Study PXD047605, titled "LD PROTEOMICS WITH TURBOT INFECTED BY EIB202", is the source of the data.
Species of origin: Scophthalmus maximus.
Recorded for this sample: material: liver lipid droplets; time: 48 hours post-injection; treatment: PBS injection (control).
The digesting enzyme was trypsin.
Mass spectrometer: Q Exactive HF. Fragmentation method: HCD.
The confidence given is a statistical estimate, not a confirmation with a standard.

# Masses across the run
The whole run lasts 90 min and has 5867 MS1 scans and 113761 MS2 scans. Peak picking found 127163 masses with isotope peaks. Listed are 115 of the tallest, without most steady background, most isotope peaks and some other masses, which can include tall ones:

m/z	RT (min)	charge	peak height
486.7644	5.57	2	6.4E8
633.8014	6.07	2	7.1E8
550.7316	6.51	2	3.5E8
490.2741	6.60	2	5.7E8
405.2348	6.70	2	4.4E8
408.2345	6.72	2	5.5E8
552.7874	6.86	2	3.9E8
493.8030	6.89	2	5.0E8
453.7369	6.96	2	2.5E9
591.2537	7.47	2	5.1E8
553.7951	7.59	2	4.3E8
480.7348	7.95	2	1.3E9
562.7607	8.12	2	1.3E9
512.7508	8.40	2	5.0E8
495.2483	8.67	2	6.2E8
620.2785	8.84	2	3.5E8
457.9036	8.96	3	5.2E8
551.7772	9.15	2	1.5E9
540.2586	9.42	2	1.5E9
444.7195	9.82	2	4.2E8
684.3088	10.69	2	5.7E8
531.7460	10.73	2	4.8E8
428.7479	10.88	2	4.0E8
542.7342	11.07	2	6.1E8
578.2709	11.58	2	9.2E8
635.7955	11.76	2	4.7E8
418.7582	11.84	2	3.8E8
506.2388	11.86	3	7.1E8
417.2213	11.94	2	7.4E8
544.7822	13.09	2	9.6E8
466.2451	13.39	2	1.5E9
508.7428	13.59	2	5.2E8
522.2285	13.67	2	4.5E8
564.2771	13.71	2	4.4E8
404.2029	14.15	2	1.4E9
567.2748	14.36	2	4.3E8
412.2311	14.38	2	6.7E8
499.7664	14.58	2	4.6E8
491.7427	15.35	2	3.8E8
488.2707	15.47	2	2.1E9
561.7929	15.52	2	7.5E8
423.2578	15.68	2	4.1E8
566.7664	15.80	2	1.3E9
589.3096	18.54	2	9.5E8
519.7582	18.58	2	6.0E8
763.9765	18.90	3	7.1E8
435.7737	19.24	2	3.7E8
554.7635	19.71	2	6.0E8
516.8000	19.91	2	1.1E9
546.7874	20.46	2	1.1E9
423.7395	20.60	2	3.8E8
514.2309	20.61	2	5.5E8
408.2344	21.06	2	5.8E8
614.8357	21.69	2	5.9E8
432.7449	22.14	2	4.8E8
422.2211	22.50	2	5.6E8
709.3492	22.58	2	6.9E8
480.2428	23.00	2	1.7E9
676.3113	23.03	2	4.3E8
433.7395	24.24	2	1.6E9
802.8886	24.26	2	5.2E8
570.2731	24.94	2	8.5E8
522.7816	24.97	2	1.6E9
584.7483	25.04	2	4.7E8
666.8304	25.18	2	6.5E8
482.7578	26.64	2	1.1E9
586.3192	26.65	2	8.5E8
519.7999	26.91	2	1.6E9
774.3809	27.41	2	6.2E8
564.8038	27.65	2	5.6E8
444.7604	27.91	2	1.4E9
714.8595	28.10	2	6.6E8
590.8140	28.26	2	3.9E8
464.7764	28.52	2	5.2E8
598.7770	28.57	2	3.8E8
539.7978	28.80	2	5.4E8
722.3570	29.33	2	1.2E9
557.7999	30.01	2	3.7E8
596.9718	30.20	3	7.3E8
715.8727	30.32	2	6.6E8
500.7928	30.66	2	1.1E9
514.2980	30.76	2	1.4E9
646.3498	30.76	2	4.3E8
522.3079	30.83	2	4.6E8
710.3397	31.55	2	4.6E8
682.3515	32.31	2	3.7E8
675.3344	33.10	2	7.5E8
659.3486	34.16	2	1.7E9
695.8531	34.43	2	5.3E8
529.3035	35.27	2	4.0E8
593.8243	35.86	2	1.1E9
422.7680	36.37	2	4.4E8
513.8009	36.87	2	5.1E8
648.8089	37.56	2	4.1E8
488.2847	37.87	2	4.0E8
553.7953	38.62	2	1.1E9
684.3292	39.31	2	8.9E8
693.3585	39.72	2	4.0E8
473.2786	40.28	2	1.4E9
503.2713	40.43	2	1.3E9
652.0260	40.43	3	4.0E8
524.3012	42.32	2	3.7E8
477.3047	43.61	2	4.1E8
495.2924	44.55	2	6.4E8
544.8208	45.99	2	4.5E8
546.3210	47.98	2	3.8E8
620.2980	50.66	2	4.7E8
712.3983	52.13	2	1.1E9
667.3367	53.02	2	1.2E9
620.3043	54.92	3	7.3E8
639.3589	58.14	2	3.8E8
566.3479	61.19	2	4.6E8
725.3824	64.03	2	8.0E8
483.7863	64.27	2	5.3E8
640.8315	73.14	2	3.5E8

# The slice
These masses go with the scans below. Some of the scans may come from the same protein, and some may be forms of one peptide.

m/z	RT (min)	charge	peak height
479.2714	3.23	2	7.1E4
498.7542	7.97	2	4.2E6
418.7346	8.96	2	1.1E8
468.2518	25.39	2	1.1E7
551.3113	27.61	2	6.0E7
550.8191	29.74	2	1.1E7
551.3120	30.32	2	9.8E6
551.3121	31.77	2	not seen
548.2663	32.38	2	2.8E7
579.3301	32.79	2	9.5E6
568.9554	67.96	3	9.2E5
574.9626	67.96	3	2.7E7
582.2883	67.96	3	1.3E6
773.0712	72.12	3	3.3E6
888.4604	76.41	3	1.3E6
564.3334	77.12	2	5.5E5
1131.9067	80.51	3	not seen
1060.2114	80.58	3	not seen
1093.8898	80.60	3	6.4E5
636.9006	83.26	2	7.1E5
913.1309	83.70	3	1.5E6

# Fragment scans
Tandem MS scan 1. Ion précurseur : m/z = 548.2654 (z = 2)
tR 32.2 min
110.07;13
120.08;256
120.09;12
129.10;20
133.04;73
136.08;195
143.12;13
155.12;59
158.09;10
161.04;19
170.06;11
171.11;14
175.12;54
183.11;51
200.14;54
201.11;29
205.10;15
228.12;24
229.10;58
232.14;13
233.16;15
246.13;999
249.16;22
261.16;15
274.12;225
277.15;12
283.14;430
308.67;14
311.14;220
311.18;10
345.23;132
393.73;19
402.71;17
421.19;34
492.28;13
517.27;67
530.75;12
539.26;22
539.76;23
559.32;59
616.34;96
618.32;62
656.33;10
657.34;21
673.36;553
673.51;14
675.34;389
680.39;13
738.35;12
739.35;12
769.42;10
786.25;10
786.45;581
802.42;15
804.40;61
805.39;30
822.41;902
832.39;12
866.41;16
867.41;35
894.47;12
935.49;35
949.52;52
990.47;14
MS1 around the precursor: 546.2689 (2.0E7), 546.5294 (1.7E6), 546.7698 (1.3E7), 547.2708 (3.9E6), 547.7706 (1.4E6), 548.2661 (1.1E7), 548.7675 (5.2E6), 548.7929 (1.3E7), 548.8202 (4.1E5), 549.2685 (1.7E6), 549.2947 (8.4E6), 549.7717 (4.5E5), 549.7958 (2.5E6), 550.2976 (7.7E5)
Explained peaks: y1 +R 175.12; y2 +G 232.14; y3 +L 345.23; y5 +GD 517.27; y6 +T 618.32; y7 +G 675.34; y8 +F 822.41; y9 +I 935.49; b2 +C[Carbamidomethyl]I 274.12; b3 +F 421.19; y1-NH3 158.09; y8-H2O 804.40; y8-NH3 805.39; y8-H2O++ 402.71; a1 133.04; a2 246.13; precursor-H2O++ 539.26; int. LG-CO 143.12; int. LG 171.11; int. FG 205.10; int. IF-CO 233.16; int. IF 261.16; imm F 120.08
Peptide: C[Carbamidomethyl]IFGTGDLGR
Posterior probability: 0.99

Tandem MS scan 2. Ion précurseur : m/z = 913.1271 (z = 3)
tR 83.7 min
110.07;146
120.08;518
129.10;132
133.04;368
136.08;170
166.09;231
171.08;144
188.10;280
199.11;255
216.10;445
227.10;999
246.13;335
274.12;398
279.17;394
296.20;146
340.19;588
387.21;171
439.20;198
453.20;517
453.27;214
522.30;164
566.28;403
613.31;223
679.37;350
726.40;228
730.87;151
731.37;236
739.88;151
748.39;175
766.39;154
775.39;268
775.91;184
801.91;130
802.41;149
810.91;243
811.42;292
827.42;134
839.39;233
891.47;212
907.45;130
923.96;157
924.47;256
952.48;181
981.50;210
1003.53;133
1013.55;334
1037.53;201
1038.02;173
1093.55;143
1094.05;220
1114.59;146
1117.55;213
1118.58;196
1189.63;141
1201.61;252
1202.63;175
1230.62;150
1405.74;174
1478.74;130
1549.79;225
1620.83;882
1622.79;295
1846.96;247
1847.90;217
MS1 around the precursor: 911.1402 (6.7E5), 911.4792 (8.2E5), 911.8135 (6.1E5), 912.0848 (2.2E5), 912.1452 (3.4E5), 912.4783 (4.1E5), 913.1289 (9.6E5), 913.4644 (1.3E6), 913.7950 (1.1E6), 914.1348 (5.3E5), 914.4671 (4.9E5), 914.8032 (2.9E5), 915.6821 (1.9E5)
Explained peaks: y1 +F 166.09; y2 +I 279.17; y3 +C[Carbamidomethyl] 439.20; y7 891.47; y9 +PE 1117.55; b2 +NT 216.10; b7 731.37; b9 +LH 981.50; b14 1478.74; b14++ 739.88; b15 +A 1549.79; b15++ 775.39; b16 +A 1620.83; b16++ 810.91; b18++ +PE 923.96; b21++ +PEL 1093.55; b8-NH3 827.42; b14-H2O++ 730.87; b15-H2O++ 766.39; b16-H2O++ 801.91; b16-NH3++ 802.41; a2 188.10; precursor-NH3+++ 907.45; int. PEL 340.19; int. LLC[Carbamidomethyl] 387.21; int. PEPE 453.20; int. PELL 453.27; int. PEPEL 566.28; int. PEPELL 679.37; imm H 110.07; imm F 120.08; imm C(cam) 133.04; b16++ M+1 811.42; b21++ M+1 1094.05
Peptide: NTSESVLLHPLDTAAAPEPELLC[Carbamidomethyl]IF
Posterior probability: 0.90

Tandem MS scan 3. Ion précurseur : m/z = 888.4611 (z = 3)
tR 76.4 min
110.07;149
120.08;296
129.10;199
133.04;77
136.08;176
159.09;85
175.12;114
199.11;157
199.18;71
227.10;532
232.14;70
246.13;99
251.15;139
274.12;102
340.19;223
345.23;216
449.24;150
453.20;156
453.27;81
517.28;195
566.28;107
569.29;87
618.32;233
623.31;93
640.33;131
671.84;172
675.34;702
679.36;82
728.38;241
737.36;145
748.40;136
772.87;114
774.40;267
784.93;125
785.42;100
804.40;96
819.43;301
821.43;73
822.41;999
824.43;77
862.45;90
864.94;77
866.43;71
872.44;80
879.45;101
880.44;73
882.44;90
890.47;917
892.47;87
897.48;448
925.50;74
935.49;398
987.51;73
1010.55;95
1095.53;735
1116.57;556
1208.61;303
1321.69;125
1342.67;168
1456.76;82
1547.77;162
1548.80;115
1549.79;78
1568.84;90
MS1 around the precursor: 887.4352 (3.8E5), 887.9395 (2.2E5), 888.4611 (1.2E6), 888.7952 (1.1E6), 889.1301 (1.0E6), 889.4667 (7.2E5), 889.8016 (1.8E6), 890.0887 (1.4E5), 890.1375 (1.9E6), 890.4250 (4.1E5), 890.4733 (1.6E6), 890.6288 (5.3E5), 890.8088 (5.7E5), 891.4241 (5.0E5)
Relative to scan 1, the neutral mass is about 1567.85 Da heavier. The peaks in common include scan 1's y1, y2, y3, y5, y6, y7, y8 and y9.
Explained peaks: y1 +R 175.12; y2 +G 232.14; y3 +L 345.23; y5 +GD 517.28; y6 +T 618.32; y7 +G 675.34; y8 +F 822.41; y9 +I 935.49; y10 +C[Carbamidomethyl] 1095.53; y11 +L 1208.61; y12 +L 1321.69; y14 +PE 1547.77; y14++ 774.40; b2 +LH 251.15; b7 748.40; b8 +A 819.43; b9 +A 890.47; b11 +PE 1116.57; b13 +PE 1342.67; b13++ 671.84; b14++ +L 728.38; b15 +L 1568.84; b15++ 784.93; b16++ +C[Carbamidomethyl] 864.94; y8-H2O 804.40; precursor-H2O+++ 882.44; int. PE-CO 199.11; int. PE 227.10; int. LC[Carbamidomethyl]-CO 246.13; int. LC[Carbamidomethyl] 274.12; int. PEL 340.19; int. PEPE 453.20; int. PELL 453.27; int. PEPEL 566.28; int. PEPELL 679.36; imm H 110.07; imm F 120.08; imm C(cam) 133.04
Peptide: LHPLDTAAAPEPELLC[Carbamidomethyl]IFGTGDLGR
Posterior probability: 0.90

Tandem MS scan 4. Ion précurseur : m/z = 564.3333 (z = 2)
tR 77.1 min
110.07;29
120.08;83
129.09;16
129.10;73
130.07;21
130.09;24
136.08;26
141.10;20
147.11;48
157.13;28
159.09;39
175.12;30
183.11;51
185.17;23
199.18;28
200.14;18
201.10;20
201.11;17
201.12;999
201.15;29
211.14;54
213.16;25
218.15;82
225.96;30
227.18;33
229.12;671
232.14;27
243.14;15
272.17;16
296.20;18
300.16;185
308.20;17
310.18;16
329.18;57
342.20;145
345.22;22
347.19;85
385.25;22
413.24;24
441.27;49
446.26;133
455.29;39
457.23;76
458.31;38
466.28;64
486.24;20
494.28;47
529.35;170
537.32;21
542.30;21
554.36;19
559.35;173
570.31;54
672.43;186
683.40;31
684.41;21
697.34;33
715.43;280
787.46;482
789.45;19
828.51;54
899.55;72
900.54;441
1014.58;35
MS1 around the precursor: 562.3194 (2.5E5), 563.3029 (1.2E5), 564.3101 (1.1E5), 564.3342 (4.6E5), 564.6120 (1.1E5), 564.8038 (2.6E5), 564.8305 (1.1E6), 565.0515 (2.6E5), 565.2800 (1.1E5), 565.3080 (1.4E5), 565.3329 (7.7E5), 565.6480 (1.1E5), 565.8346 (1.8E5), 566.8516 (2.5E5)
Explained peaks: y1 +R 175.12; y2 +G 232.14; y3 +L 345.22; y4 +L 458.31; y5 +A 529.35; y6 +W 715.43; y7 +L 828.51; y8 +A 899.55; y9 +D 1014.58; b2 +LD 229.12; b3 +A 300.16; b4 +L 413.24; a2 201.12; a4 385.25; int. LL-CO 199.18; int. LL 227.18; imm W 159.09
Peptide: LDALWALLGR
Posterior probability: 0.99
Apparently also in the isolation window: DLLDILVEAK, charge 2, m/z 564.83; its peaks: y1 147.11; y2 218.15; b3 342.20; y3 347.19; y4 446.26; b4 457.23; y5 559.35; b5 570.31; y6 672.43; b6 683.40; y7 787.46; y8 900.54

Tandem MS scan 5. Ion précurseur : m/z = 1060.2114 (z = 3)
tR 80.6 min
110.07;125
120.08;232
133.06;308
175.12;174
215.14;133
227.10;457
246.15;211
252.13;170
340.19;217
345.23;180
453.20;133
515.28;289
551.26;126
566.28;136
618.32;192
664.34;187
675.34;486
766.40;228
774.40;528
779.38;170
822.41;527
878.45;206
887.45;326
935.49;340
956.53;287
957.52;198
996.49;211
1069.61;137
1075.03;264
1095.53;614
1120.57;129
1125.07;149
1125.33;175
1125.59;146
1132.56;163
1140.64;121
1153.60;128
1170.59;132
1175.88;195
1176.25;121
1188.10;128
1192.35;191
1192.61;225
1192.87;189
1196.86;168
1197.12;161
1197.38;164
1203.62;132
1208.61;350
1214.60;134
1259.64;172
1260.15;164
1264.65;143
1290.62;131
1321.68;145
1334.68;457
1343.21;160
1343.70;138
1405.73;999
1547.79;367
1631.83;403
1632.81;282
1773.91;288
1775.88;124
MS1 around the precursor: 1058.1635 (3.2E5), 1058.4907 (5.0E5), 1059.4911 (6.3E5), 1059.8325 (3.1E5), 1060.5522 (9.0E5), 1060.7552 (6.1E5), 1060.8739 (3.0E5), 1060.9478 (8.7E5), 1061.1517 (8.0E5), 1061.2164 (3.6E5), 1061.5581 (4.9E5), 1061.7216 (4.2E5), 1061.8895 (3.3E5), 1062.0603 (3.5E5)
Compared with scan 3, the neutral mass is about 515.25 Da heavier. The peaks in common include scan 3's y6, y7, y8, y9, y10, y11, y14 and y14++. Shifted by that mass: that scan's b2 to 766.40 (b7 here), b8 to 1334.68 (b13 here), b9 to 1405.73 (b14 here), b11 to 1631.83 (b16 here).
Explained peaks: y1 +R 175.12; y3 +LG 345.23; y6 +TGD 618.32; y7 +G 675.34; y8 +F 822.41; y9 +I 935.49; y10 +C[Carbamidomethyl] 1095.53; y11 +L 1208.61; y14 +PEL 1547.79; y14++ 774.40; y16 +PE 1773.91; y16++ 887.45; b7 766.40; b11 1192.61; b13 +AA 1334.68; b14 +A 1405.73; b16 +PE 1631.83; y16-H2O++ 878.45; int. PE 227.10; int. PEL 340.19; int. PEPE 453.20; int. PEPEL 566.28; imm H 110.07; imm F 120.08
Peptide: SESVLLHPLDTAAAPEPELLC[Carbamidomethyl]IFGTGDLGR
Posterior probability: 0.90

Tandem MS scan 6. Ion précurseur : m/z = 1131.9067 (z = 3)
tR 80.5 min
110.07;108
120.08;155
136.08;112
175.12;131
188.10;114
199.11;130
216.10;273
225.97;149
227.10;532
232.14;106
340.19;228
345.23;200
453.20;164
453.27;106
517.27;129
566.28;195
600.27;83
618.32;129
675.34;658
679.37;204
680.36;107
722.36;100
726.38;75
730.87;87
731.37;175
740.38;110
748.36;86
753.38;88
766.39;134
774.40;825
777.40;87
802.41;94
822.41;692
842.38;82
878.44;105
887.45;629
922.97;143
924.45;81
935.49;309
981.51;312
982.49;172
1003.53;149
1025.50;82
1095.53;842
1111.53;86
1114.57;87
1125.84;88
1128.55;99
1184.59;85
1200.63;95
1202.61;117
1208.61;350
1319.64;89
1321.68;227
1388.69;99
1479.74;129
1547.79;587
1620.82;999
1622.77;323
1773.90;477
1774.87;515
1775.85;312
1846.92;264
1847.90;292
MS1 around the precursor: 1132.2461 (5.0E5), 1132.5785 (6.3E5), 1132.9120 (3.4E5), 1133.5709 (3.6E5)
Relative to scan 5, this peptide measures about 215.09 Da heavier. Recurring here: scan 5's y8, y9, y10, y11, y14, y14++, y16 and y16++. Moved by the same mass: that scan's b7 to 981.51 (b9 here), b14 to 1620.82 (b16 here), b16 to 1846.92 (b18 here).
Explained peaks: y1 +R 175.12; y2 +G 232.14; y3 +L 345.23; y5 +GD 517.27; y6 +T 618.32; y7 +G 675.34; y8 +F 822.41; y9 +I 935.49; y10 +C[Carbamidomethyl] 1095.53; y11 +L 1208.61; y12 +L 1321.68; y14 +PE 1547.79; y14++ 774.40; y16 +PE 1773.90; y16++ 887.45; y17++ +A 922.97; b2 +NT 216.10; b7 731.37; b9 +LH 981.51; b16 1620.82; b18 +PE 1846.92; b26++ 1388.69; y16-H2O++ 878.44; b6-H2O 600.27; b14-H2O++ 730.87; b15-H2O++ 766.39; b16-NH3++ 802.41; a2 188.10; int. PE-CO 199.11; int. PE 227.10; int. PEL 340.19; int. PEPE 453.20; int. PELL 453.27; int. PEPEL 566.28; int. PEPELL 679.37; imm H 110.07; imm F 120.08
Peptide: NTSESVLLHPLDTAAAPEPELLC[Carbamidomethyl]IFGTGDLGR
Posterior probability: 0.99

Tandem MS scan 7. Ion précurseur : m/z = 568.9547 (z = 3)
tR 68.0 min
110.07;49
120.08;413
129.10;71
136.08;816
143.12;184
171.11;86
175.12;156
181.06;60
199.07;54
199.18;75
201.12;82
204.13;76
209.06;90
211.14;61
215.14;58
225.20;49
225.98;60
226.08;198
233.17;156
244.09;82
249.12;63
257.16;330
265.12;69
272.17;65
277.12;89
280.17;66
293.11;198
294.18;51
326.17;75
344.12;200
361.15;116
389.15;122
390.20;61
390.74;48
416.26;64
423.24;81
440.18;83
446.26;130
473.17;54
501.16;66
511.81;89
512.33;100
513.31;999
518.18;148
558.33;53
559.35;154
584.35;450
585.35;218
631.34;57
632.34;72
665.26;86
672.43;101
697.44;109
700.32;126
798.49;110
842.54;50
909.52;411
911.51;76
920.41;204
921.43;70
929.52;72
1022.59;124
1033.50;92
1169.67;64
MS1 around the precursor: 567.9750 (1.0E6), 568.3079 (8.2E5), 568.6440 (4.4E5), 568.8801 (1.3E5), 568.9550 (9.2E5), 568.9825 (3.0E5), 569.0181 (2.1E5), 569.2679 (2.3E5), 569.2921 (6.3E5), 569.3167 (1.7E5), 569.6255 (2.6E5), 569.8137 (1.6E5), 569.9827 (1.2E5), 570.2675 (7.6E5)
Explained peaks: y1 +R 175.12; y3 +QL 416.26; y4 +P 513.31; y4++ 257.16; y5 +A 584.35; y6 +L 697.44; y7 +T 798.49; y8 +E[Dehydrated] 909.52; y9 +L 1022.59; y9++ 511.81; y10 +F 1169.67; b2 +EN 244.09; y7-H2O++ 390.74; y8-H2O++ 446.26; b2-H2O 226.08; b3-H2O 389.15; b4-H2O 518.18; b5-H2O 665.26; int. TL 215.14; int. EF-CO 249.12; int. YE-CO 265.12; int. EF 277.12; int. YE 293.11; int. LE[Dehydrated]T 326.17; int. EFL 390.20; int. YEF 440.18; imm F 120.08; imm Y 136.08
Peptide: ENYEFLE[Dehydrated]TLAPQLR
Posterior probability: 0.50
Competing matches: ENYEFLET[Dehydrated]LAPQLR (confidence 0.40)
Too few site-determining ions to place the modification firmly.

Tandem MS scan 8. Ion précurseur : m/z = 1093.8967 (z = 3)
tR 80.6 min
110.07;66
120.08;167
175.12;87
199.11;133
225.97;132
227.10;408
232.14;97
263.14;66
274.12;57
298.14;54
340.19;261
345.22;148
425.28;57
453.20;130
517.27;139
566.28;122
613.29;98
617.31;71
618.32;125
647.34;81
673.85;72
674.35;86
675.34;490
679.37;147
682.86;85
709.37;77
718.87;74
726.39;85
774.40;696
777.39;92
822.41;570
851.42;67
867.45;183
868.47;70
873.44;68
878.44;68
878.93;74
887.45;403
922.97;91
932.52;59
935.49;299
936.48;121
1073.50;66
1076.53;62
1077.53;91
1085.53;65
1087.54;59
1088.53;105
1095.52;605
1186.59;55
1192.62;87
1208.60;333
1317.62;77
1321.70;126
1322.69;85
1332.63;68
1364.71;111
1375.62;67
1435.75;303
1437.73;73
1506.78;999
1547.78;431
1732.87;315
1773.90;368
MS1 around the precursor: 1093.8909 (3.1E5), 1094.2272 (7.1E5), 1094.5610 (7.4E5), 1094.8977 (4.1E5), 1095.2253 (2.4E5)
Compared with scan 5, this peptide measures about 101.06 Da heavier. The peaks in common include scan 5's y8, y9, y10, y11, y14, y14++, y16 and y16++. Moved by the same mass: that scan's b7 to 867.45 (b8 here), b13 to 1435.75 (b14 here), b14 to 1506.78 (b15 here), b16 to 1732.87 (b17 here).
Explained peaks: y1 +R 175.12; y2 +G 232.14; y3 +L 345.22; y5 +GD 517.27; y6 +T 618.32; y7 +G 675.34; y8 +F 822.41; y9 +I 935.49; y10 +C[Carbamidomethyl] 1095.52; y11 +L 1208.60; y12 +L 1321.70; y14 +PE 1547.78; y14++ 774.40; y16 +PE 1773.90; y16++ 887.45; y17++ +A 922.97; b6 617.31; b8 +LH 867.45; b11 +PLD 1192.62; b12++ +T 647.34; b13 +A 1364.71; b13++ 682.86; b14 +A 1435.75; b15 +A 1506.78; b17 +PE 1732.87; y10-H2O 1077.53; y16-H2O++ 878.44; y16-NH3++ 878.93; b13-H2O++ 673.85; b14-H2O++ 709.37; b25-H2O++ 1322.69; int. PE-CO 199.11; int. PE 227.10; int. LC[Carbamidomethyl] 274.12; int. APE 298.14; int. PEL 340.19; int. PEPE 453.20; int. PEPEL 566.28; int. PEPELL 679.37; int. PELLC[Carbamidomethyl]I 726.39; imm H 110.07; imm F 120.08; b13-H2O++ M+1 674.35
Peptide: TSESVLLHPLDTAAAPEPELLC[Carbamidomethyl]IFGTGDLGR
Posterior probability: 0.99

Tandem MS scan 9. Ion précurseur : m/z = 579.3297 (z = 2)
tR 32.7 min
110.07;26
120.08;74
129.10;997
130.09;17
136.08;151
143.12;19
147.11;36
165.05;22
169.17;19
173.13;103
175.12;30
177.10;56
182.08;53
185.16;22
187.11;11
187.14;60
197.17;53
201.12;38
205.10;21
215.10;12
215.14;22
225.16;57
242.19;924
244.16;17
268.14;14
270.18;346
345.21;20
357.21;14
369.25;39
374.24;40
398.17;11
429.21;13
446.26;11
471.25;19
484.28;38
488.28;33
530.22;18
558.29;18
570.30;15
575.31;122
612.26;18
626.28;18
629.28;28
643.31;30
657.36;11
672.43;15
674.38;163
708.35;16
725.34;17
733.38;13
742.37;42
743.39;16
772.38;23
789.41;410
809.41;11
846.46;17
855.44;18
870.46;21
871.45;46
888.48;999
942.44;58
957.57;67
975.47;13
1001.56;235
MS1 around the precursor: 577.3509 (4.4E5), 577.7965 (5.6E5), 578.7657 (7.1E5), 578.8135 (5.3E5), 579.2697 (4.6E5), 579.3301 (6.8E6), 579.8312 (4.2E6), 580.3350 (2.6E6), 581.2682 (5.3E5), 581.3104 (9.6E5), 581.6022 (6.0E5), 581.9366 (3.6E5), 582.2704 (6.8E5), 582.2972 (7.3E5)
Explained peaks: y1 +K 147.11; y3 +NL 374.24; y4 +N 488.28; y5 +S 575.31; y6 +V 674.38; y7 +D 789.41; y8 +V 888.48; y9 +L 1001.56; b2 +[Carbamidomethyl]-VL 270.18; b3 +V 369.25; b4 +D 484.28; y1-NH3 130.09; y3-NH3 357.21; y4-NH3 471.25; y5-NH3 558.29; y6-NH3 657.36; y7-NH3 772.38; y8-H2O 870.46; y8-NH3 871.45; a1 129.10; a2 242.19; int. VS 187.11; int. VD 215.10; int. SNNL 429.21
Peptide: [Carbamidomethyl]-VLVDVSNNLK
Posterior probability: 0.85

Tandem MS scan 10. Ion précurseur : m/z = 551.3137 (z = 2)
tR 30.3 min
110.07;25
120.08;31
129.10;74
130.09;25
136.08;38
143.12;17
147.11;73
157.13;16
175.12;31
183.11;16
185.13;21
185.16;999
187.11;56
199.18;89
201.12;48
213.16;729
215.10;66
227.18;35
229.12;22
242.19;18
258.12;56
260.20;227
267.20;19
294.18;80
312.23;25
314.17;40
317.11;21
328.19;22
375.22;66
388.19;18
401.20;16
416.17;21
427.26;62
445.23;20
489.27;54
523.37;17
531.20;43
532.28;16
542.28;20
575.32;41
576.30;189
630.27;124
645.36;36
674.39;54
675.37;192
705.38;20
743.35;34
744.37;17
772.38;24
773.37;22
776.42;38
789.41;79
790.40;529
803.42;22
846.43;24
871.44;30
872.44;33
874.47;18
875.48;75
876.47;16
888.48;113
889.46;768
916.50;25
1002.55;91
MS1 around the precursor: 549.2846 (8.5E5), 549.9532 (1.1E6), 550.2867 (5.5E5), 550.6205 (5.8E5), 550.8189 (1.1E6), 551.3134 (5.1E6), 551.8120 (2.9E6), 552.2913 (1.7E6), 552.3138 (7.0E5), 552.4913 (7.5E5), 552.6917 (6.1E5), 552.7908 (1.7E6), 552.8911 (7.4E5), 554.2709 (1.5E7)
Explained peaks: y1 +K 147.11; y2 +L 260.20; y3 +N[Deamidated] 375.22; y4 +N 489.27; y5 +S 576.30; y6 +V 675.37; y7 +D 790.40; y8 +V 889.46; y8++ 445.23; y9 +L 1002.55; b2 +VL 213.16; b3 +V 312.23; b4 +D 427.26; y1-H2O 129.10; y1-NH3 130.09; y2-H2O 242.19; y7-H2O 772.38; y7-NH3 773.37; y8-NH3 872.44; a2 185.16; int. VS 187.11; int. N[Deamidated]L-CO 201.12; int. VD 215.10; int. N[Deamidated]L 229.12; int. VDV 314.17; int. SNN[Deamidated] 317.11; int. LVD 328.19; int. VDVS 401.20; int. DVSN 416.17
Peptide: VLVDVSNN[Deamidated]LK
Posterior probability: 0.98

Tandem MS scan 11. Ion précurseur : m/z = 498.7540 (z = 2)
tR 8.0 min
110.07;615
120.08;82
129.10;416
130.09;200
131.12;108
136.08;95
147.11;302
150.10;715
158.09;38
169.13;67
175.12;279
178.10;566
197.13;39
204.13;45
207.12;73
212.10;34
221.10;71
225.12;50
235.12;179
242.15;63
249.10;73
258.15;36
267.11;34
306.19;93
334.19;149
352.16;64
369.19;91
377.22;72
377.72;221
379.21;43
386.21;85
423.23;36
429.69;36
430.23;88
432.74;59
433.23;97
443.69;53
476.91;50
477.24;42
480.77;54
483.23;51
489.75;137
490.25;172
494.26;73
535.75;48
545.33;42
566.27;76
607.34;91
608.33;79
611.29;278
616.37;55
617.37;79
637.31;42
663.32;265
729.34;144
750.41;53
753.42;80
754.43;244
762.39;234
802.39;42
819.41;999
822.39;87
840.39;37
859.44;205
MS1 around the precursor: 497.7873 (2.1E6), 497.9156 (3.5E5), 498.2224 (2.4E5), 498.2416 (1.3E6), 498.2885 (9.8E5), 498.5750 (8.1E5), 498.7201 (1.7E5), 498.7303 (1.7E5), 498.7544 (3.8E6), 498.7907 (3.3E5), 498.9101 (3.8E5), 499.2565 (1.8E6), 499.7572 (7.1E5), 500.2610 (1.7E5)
Explained peaks: no ion series assigned
Peptide: no confident match

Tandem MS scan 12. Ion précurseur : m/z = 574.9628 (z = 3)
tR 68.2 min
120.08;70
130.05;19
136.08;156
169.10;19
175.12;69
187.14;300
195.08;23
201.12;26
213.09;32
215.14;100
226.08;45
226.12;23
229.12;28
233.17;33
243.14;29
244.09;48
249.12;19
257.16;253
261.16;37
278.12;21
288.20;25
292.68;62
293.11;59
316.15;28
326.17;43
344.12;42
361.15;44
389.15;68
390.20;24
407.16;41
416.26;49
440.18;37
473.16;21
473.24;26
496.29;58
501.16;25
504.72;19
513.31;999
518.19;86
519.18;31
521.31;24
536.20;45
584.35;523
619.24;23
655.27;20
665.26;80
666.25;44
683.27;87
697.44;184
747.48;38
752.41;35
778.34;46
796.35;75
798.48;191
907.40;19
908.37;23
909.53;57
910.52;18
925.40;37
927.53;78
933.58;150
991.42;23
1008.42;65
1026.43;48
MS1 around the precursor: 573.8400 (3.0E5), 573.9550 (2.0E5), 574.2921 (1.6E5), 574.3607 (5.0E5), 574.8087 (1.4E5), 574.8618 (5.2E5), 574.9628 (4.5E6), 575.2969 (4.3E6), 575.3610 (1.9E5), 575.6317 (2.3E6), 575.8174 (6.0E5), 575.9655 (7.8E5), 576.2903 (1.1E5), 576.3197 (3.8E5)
Explained peaks: y1 +R 175.12; y2 +L 288.20; y3 +Q 416.26; y4 +P 513.31; y4++ 257.16; y5 +A 584.35; y5++ 292.68; y6 +L 697.44; y7 +T 798.48; y8 +E 927.53; b2 +EN 244.09; b3 +Y 407.16; b4 +E 536.20; b5 +F 683.27; b6 +L 796.35; b7 +E 925.40; b8 +T 1026.43; y4-NH3 496.29; b2-H2O 226.08; b3-H2O 389.15; b4-H2O 518.19; b5-H2O 665.26; b5-NH3 666.25; b6-H2O 778.34; b7-NH3 908.37; b8-H2O 1008.42; a5 655.27; int. AP 169.10; int. TL-CO 187.14; int. TL 215.14; int. PQ 226.12; int. FL-CO 233.17; int. LE 243.14; int. FL 261.16; int. YE 293.11; int. EFL 390.20; int. YEF 440.18; imm F 120.08; imm Y 136.08
Peptide: ENYEFLETLAPQLR
Posterior probability: 0.99

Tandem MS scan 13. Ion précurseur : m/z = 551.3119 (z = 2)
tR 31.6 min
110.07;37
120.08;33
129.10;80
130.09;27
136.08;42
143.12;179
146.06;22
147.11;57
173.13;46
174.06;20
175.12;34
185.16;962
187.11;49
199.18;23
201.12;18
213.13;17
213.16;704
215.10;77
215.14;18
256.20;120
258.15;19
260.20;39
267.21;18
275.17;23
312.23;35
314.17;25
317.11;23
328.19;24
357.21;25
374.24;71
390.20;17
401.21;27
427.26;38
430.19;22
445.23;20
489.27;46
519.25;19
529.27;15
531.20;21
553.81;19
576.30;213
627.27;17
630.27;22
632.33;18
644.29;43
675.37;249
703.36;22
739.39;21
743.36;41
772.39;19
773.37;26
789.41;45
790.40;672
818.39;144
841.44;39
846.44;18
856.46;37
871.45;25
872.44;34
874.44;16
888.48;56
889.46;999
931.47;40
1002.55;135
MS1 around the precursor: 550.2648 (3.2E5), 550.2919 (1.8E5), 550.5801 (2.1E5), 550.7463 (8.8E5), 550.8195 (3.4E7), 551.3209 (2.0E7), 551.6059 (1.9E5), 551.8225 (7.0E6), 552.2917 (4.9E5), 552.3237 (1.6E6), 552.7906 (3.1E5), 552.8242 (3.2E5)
Same precursor as scan 10. A modification may sit on another residue here, which would move the fragments between the two sites. Recurring here: scan 10's y2, y4, y5, y6, y7, y8, y8++ and y9.
Explained peaks: y1 +K 147.11; y2 +L 260.20; y3 +N 374.24; y4 +N[Deamidated] 489.27; y5 +S 576.30; y6 +V 675.37; y7 +D 790.40; y8 +V 889.46; y8++ 445.23; y9 +L 1002.55; b2 +VL 213.16; b3 +V 312.23; b4 +D 427.26; y1-H2O 129.10; y1-NH3 130.09; y3-NH3 357.21; y7-H2O 772.39; y7-NH3 773.37; y8-H2O 871.45; y8-NH3 872.44; a2 185.16; int. VS 187.11; int. VD 215.10; int. VDV 314.17; int. SN[Deamidated]N 317.11; int. LVD 328.19; int. SN[Deamidated]NL 430.19
Peptide: VLVDVSN[Deamidated]NLK
Posterior probability: 0.98

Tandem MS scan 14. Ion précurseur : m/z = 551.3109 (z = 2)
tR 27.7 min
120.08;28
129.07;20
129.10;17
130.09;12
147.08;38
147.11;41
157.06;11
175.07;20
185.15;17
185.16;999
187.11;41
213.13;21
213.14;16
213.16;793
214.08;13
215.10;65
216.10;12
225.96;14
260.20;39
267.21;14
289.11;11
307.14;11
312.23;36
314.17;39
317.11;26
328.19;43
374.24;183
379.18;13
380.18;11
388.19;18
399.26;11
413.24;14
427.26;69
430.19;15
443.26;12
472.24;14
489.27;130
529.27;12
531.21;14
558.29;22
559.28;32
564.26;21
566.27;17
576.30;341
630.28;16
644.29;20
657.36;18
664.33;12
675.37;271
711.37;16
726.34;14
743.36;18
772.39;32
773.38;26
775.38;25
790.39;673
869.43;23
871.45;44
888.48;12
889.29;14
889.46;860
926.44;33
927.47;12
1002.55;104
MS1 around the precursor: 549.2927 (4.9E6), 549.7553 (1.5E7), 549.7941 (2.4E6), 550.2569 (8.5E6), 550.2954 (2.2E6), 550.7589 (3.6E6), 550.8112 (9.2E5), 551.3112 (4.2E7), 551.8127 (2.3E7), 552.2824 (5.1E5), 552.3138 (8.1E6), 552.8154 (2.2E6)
Same precursor as scan 13, but 4 min earlier. Shared peaks include that scan's y2, y3, y4, y5, y6, y7, y8 and y9.
Explained peaks: y1 +K 147.11; y2 +L 260.20; y3 +N 374.24; y4 +N[Deamidated] 489.27; y5 +S 576.30; y6 +V 675.37; y7 +D 790.39; y8 +V 889.46; y9 +L 1002.55; b2 +VL 213.16; b3 +V 312.23; b4 +D 427.26; y1-H2O 129.10; y1-NH3 130.09; y4-NH3 472.24; y5-H2O 558.29; y5-NH3 559.28; y6-H2O 657.36; y7-H2O 772.39; y8-H2O 871.45; a2 185.16; a4 399.26; int. VS 187.11; int. VD 215.10; int. VDV 314.17; int. SN[Deamidated]N 317.11; int. LVD 328.19; int. SN[Deamidated]NL 430.19
Peptide: VLVDVSN[Deamidated]NLK
Posterior probability: 0.95

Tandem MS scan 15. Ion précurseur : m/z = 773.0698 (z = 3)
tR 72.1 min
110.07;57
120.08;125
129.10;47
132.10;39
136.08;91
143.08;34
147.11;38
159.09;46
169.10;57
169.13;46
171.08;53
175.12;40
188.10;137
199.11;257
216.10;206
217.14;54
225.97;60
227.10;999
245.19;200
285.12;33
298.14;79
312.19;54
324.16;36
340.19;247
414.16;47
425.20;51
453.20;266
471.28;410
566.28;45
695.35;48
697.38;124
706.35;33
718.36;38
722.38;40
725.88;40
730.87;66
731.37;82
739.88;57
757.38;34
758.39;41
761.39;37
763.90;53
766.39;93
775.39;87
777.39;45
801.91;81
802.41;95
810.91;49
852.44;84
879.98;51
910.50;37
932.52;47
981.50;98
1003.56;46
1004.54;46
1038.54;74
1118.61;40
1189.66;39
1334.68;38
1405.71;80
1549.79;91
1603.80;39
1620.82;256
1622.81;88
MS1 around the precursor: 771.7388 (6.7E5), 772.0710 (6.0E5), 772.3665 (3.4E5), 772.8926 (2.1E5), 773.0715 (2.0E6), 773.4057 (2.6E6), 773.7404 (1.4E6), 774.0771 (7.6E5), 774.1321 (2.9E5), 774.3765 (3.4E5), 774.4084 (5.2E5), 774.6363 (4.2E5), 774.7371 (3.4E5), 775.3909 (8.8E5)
Compared with scan 2, the neutral mass is about 420.17 Da lighter. The peaks in common include that scan's b2, b9, b14++, b15, b15++, b16 and b16++. Shifted by that mass: that scan's y9 to 697.38 (y6 here).
Explained peaks: y1 +L 132.10; y2 +L 245.19; y4 +PE 471.28; y6 +PE 697.38; y9 +AAA 910.50; b2 +NT 216.10; b9 981.50; b14++ 739.88; b15 +A 1549.79; b15++ 775.39; b16 +A 1620.82; b16++ 810.91; b3-H2O 285.12; b4-H2O 414.16; b13-H2O++ 695.35; b14-H2O++ 730.87; b15-H2O++ 766.39; b16-NH3 1603.80; b16-H2O++ 801.91; b16-NH3++ 802.41; a2 188.10; int. APE 298.14; int. PEP 324.16; int. PEL 340.19; int. PEPE 453.20; int. PEPEL 566.28; imm H 110.07; b14-H2O++ M+1 731.37
Peptide: NTSESVLLHPLDTAAAPEPELL
Posterior probability: 0.90

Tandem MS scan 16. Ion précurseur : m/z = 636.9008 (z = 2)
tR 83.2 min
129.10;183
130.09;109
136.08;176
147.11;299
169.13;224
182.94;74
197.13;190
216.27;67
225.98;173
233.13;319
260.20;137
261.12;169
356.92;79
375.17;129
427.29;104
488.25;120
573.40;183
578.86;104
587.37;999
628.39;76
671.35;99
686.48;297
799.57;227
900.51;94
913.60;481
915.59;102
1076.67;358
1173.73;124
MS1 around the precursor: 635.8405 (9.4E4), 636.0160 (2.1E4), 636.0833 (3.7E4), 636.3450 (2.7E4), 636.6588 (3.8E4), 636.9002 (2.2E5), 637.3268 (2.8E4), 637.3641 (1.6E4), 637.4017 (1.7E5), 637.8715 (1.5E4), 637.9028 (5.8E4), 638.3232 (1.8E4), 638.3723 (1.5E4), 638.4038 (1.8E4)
Explained peaks: y1 +K 147.11; y2 +L 260.20; y5 +SLL 573.40; y6 +L 686.48; y7 +L 799.57; y8 +N 913.60; y9 +Y 1076.67; y10 +P 1173.73; y10++ 587.37; b2 +VP 197.13; b8 900.51; y1-H2O 129.10; y1-NH3 130.09; y10-NH3++ 578.86; a2 169.13; precursor-NH3++ 628.39; int. PY-CO 233.13; int. PY 261.12; int. PYN 375.17; int. LLSL 427.29; int. PYNL 488.25; imm Y 136.08
Peptide: VPYNLLSLLLK
Posterior probability: 0.99

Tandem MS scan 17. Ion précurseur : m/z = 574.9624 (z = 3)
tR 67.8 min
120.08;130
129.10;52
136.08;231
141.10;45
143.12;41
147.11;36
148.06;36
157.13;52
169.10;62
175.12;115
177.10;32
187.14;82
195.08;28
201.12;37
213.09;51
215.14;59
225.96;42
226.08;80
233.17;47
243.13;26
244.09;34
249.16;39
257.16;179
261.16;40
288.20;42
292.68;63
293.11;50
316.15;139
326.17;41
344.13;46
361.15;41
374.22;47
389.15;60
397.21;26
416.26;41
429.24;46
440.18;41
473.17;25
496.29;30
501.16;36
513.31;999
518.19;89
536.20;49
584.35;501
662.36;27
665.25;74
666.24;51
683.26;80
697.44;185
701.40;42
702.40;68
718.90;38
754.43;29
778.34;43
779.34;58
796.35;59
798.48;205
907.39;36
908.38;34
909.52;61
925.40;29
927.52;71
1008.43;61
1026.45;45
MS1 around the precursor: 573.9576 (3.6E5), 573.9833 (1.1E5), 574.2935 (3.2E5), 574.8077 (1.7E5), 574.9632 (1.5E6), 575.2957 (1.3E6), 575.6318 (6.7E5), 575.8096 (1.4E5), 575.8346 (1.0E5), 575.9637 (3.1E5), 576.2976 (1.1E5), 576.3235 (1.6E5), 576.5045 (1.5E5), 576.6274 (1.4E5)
Same precursor as scan 12 and at about the same time. Recurring here: that scan's y3, y4, y4++, y5, y5++, y6, y7 and y8.
Explained peaks: y1 +R 175.12; y2 +L 288.20; y3 +Q 416.26; y4 +P 513.31; y4++ 257.16; y5 +A 584.35; y5++ 292.68; y6 +L 697.44; y7 +T 798.48; y8 +E 927.52; b2 +EN 244.09; b4 +YE 536.20; b5 +F 683.26; b6 +L 796.35; b7 +E 925.40; b8 +T 1026.45; y4-NH3 496.29; y8-H2O 909.52; b2-H2O 226.08; b3-H2O 389.15; b4-H2O 518.19; b5-H2O 665.25; b5-NH3 666.24; b6-H2O 778.34; b7-H2O 907.39; b8-H2O 1008.43; int. AP-CO 141.10; int. AP 169.10; int. TL-CO 187.14; int. TL 215.14; int. FL-CO 233.17; int. LE 243.13; int. FL 261.16; int. YE 293.11; int. YEF 440.18; imm F 120.08; imm Y 136.08
Peptide: ENYEFLETLAPQLR
Posterior probability: 0.99

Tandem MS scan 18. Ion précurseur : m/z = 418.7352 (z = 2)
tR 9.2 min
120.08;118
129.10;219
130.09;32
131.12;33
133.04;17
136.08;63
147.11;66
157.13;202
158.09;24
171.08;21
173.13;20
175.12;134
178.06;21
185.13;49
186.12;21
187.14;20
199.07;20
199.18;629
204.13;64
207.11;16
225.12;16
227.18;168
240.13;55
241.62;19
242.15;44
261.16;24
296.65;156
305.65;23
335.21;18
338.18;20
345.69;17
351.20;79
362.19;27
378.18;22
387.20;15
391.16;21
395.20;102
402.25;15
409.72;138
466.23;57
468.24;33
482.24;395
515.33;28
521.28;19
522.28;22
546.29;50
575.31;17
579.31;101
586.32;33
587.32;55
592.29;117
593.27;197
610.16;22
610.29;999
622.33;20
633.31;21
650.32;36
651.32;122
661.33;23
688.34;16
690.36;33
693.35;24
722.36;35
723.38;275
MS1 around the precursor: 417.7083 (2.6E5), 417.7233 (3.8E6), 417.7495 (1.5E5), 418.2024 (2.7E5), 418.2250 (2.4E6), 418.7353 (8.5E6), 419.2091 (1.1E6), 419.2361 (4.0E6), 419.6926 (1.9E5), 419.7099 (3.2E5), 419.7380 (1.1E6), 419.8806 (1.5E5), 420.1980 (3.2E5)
Explained peaks: y1 +R 175.12; y2 +Y 338.18; y3 +G 395.20; y4 +S 482.24; y4++ 241.62; y5 +Q 610.29; y5++ 305.65; y6 +L 723.38; y6++ 362.19; b2 +LL 227.18; y1-NH3 158.09; y3-NH3 378.18; y5-H2O 592.29; y5-NH3 593.27; y5-H2O++ 296.65; a2 199.18; int. LQ 242.15; imm Y 136.08
Peptide: LLQSGYR
Posterior probability: 0.99

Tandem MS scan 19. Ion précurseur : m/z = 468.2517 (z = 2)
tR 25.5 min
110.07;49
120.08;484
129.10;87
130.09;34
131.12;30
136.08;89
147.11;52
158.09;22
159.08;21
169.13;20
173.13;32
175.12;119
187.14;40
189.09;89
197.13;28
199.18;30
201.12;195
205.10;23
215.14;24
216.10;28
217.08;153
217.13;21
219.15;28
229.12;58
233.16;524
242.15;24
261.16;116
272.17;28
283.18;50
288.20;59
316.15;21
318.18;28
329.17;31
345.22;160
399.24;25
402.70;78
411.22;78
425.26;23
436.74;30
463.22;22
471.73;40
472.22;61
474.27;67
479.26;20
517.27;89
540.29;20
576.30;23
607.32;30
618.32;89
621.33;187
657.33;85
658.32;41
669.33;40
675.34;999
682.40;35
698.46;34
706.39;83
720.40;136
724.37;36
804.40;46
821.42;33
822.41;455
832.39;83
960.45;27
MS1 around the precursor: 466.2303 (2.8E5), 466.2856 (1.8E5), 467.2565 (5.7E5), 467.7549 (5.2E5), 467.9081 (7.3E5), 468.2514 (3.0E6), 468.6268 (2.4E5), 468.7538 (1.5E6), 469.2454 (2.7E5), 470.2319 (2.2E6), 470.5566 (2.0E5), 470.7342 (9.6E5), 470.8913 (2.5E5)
Compared with scan 1, this peptide measures about 160.03 Da lighter. Shared peaks include that scan's y1, y3, y5, y6, y7 and y8. Shifted by that mass: scan 1's b3 to 261.16 (b2 here).
Explained peaks: y1 +R 175.12; y3 +LG 345.22; y5 +GD 517.27; y6 +T 618.32; y7 +G 675.34; y8 +F 822.41; b2 +IF 261.16; b3 +G 318.18; y1-NH3 158.09; y7-H2O 657.33; y7-H2O++ 329.17; y8-H2O 804.40; y8-H2O++ 402.70; a2 233.16; int. GT 159.08; int. DL-CO 201.12; int. FG 205.10; int. GTG 216.10; int. DL 229.12; imm F 120.08
Peptide: IFGTGDLGR
Posterior probability: 0.99

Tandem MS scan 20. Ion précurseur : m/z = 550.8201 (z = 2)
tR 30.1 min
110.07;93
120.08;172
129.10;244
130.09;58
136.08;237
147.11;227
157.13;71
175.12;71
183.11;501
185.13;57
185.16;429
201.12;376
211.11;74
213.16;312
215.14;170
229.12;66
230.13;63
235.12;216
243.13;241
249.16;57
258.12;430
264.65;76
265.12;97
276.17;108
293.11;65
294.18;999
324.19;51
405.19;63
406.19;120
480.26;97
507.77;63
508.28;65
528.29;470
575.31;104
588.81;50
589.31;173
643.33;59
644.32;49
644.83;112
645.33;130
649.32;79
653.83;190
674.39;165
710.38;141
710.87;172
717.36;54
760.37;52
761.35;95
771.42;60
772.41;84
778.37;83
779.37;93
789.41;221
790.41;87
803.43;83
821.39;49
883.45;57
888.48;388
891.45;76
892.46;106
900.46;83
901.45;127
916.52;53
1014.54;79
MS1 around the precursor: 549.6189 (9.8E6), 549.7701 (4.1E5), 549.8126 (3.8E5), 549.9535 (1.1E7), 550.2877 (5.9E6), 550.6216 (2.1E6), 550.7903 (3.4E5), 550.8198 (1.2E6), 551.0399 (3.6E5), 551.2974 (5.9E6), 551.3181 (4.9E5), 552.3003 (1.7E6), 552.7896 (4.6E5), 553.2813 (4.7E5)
Compared with scan 9, this peptide measures about 57.02 Da lighter. Recurring here: that scan's y1, y5, y6, y7 and y8. Moved by the same mass: that scan's b2 to 213.16.
Explained peaks: y1 +K 147.11; y5 575.31; y6 +V 674.39; y7 +D 789.41; y8 +V 888.48; b2 +VL 213.16; y1-H2O 129.10; y1-NH3 130.09; b7-NH3 710.38; a2 185.16
Peptide: VLVDVSNNLK
Posterior probability: 0.99

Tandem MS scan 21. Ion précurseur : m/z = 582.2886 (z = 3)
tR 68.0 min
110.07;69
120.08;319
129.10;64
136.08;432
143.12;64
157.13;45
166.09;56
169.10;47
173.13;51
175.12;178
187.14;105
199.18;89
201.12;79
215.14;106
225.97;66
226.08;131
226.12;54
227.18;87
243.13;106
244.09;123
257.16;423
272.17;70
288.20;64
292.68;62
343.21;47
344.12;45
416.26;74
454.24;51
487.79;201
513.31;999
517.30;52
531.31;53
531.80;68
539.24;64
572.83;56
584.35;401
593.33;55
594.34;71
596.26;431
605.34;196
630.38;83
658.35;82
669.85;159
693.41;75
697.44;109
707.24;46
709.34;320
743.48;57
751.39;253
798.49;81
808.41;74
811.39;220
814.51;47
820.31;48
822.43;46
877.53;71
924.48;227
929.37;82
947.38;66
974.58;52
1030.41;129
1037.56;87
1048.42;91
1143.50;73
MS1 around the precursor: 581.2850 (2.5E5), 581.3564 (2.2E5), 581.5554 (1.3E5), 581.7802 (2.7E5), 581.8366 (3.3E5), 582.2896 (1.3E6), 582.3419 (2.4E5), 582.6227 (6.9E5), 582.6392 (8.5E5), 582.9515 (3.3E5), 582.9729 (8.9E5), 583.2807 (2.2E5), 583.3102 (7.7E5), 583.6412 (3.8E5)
Relative to scan 12, the neutral mass is about 21.98 Da heavier. The peaks in common include that scan's y2, y3, y4, y4++, y5, y5++, y6 and y7. Moved by the same mass: scan 12's b7 to 947.38, b8 to 1048.42.
Explained peaks: y1 +R 175.12; y2 +L 288.20; y3 +Q 416.26; y4 +P 513.31; y4++ 257.16; y5 +A 584.35; y5++ 292.68; y6 +L 697.44; y7 +T 798.49; y9++ +LE[Cation:Na] 531.80; y10++ +F 605.34; y11++ +E 669.85; y12++ +Y 751.39; y13++ +N 808.41; b2 +EN 244.09; b7 947.38; b8 +T 1048.42; b2-H2O 226.08; b7-H2O 929.37; b8-H2O 1030.41; b9-H2O 1143.50; int. AP 169.10; int. TL-CO 187.14; int. TL 215.14; int. PQ 226.12; imm F 120.08; imm Y 136.08
Peptide: ENYEFLETLAPQLR, carrying a sodium ion in place of a proton (+21.982 Da) at an undetermined site
Posterior probability: 0.90

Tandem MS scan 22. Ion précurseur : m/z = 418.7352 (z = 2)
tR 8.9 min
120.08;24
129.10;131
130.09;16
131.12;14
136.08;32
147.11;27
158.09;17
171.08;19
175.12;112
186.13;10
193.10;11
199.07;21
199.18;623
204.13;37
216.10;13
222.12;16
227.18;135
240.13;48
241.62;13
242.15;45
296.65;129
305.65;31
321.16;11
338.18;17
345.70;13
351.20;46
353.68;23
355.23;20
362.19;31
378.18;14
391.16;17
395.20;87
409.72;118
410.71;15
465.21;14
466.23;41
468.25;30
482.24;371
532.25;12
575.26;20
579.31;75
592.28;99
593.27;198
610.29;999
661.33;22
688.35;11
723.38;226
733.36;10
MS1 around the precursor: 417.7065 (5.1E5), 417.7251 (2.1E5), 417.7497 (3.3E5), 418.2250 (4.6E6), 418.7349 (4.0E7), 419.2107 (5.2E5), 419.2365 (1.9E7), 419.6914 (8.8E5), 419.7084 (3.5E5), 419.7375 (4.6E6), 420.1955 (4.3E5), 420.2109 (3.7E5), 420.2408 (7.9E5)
The same precursor as scan 18 and at about the same time. Recurring here: scan 18's y2, y3, y4, y4++, y5, y5++, y6 and y6++.
Explained peaks: y1 +R 175.12; y2 +Y 338.18; y3 +G 395.20; y4 +S 482.24; y4++ 241.62; y5 +Q 610.29; y5++ 305.65; y6 +L 723.38; y6++ 362.19; b2 +LL 227.18; b3 +Q 355.23; y1-NH3 158.09; y2-NH3 321.16; y3-NH3 378.18; y4-NH3 465.21; y5-H2O 592.28; y5-NH3 593.27; y5-H2O++ 296.65; y6-NH3++ 353.68; a2 199.18; int. QS 216.10; int. LQ 242.15; imm Y 136.08
Peptide: LLQSGYR
Posterior probability: 0.99

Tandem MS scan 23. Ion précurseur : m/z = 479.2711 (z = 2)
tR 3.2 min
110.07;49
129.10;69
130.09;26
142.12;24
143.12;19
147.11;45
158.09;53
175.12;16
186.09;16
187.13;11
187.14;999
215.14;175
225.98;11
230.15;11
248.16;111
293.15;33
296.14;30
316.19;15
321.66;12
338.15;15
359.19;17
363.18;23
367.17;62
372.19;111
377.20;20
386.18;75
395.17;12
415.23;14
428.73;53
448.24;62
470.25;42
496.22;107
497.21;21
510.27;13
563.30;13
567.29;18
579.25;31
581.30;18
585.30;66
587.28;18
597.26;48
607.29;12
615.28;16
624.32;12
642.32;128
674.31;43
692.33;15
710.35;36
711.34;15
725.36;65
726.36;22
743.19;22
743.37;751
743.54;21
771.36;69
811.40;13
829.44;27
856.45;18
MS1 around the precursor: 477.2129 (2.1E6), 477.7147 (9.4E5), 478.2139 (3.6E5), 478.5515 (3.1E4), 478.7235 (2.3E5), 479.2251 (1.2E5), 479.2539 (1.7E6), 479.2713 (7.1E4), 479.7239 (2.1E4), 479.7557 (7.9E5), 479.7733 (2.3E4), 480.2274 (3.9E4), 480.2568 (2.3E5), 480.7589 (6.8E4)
Explained peaks: y1 +K 147.11; y2 +T 248.16; y3 +E 377.20; y7 829.44; y7++ 415.23; b2 +KT 230.15; y1-H2O 129.10; y1-NH3 130.09; y3-H2O 359.19; imm H 110.07
Peptide: KTTHLETK
Posterior probability: 0.80

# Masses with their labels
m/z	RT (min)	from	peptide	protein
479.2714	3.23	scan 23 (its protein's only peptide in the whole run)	KTTHLETK (uncertain)	Uncharacterized protein (A0A6A4TB59), if the peptide is right (rests on one peptide)
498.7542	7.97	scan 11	unknown	-
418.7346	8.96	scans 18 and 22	LLQSGYR	Putative metalloreductase STEAP4 (A0A2U9AYC5)
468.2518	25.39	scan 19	IFGTGDLGR	Putative metalloreductase STEAP4 (A0A2U9AYC5)
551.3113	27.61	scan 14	VLVDVSN[Deamidated]NLK	Putative metalloreductase STEAP4 (A0A2U9AYC5)
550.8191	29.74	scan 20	VLVDVSNNLK	Putative metalloreductase STEAP4 (A0A2U9AYC5)
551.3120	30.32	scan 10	VLVDVSNN[Deamidated]LK	Putative metalloreductase STEAP4 (A0A2U9AYC5)
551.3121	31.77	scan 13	VLVDVSN[Deamidated]NLK	Putative metalloreductase STEAP4 (A0A2U9AYC5)
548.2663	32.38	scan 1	C[Carbamidomethyl]IFGTGDLGR	Putative metalloreductase STEAP4 (A0A2U9AYC5)
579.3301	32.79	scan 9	[Carbamidomethyl]-VLVDVSNNLK	Putative metalloreductase STEAP4 (A0A2U9AYC5)
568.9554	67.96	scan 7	ENYEFLE[Dehydrated]TLAPQLR (site uncertain)	Putative metalloreductase STEAP4 (A0A2U9AYC5)
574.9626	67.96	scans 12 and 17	ENYEFLETLAPQLR	Putative metalloreductase STEAP4 (A0A2U9AYC5)
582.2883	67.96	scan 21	ENYEFLETLAPQLR with a sodium ion in place of a proton (+21.982 Da); the site is not settled	Putative metalloreductase STEAP4 (A0A2U9AYC5)
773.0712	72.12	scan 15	NTSESVLLHPLDTAAAPEPELL	Putative metalloreductase STEAP4 (A0A2U9AYC5)
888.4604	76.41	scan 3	LHPLDTAAAPEPELLC[Carbamidomethyl]IFGTGDLGR	Putative metalloreductase STEAP4 (A0A2U9AYC5)
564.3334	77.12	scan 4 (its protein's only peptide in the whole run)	LDALWALLGR	Putative anthrax toxin receptor 2 (A0A2U9BTW4) (rests on one peptide)
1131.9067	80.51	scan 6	NTSESVLLHPLDTAAAPEPELLC[Carbamidomethyl]IFGTGDLGR	Putative metalloreductase STEAP4 (A0A2U9AYC5)
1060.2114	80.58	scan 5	SESVLLHPLDTAAAPEPELLC[Carbamidomethyl]IFGTGDLGR	Putative metalloreductase STEAP4 (A0A2U9AYC5)
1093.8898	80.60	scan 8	TSESVLLHPLDTAAAPEPELLC[Carbamidomethyl]IFGTGDLGR	Putative metalloreductase STEAP4 (A0A2U9AYC5)
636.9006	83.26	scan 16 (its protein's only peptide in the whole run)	VPYNLLSLLLK	Tyrosine-protein phosphatase non-receptor type 9 (A0A2U9BUU5) (rests on one peptide)
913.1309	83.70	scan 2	NTSESVLLHPLDTAAAPEPELLC[Carbamidomethyl]IF	Putative metalloreductase STEAP4 (A0A2U9AYC5)

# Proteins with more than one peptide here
- Scans 1, 2, 3, 5, 6, 7, 8, 9, 10, 12, 13, 14, 15, 17, 18, 19, 20, 21 and 22: 11 peptides of Putative metalloreductase STEAP4 (SMAX5B_011760, A0A2U9AYC5). These scans cover residues 29-60, 66-72, 112-125 and 128-137 of its 496 residues.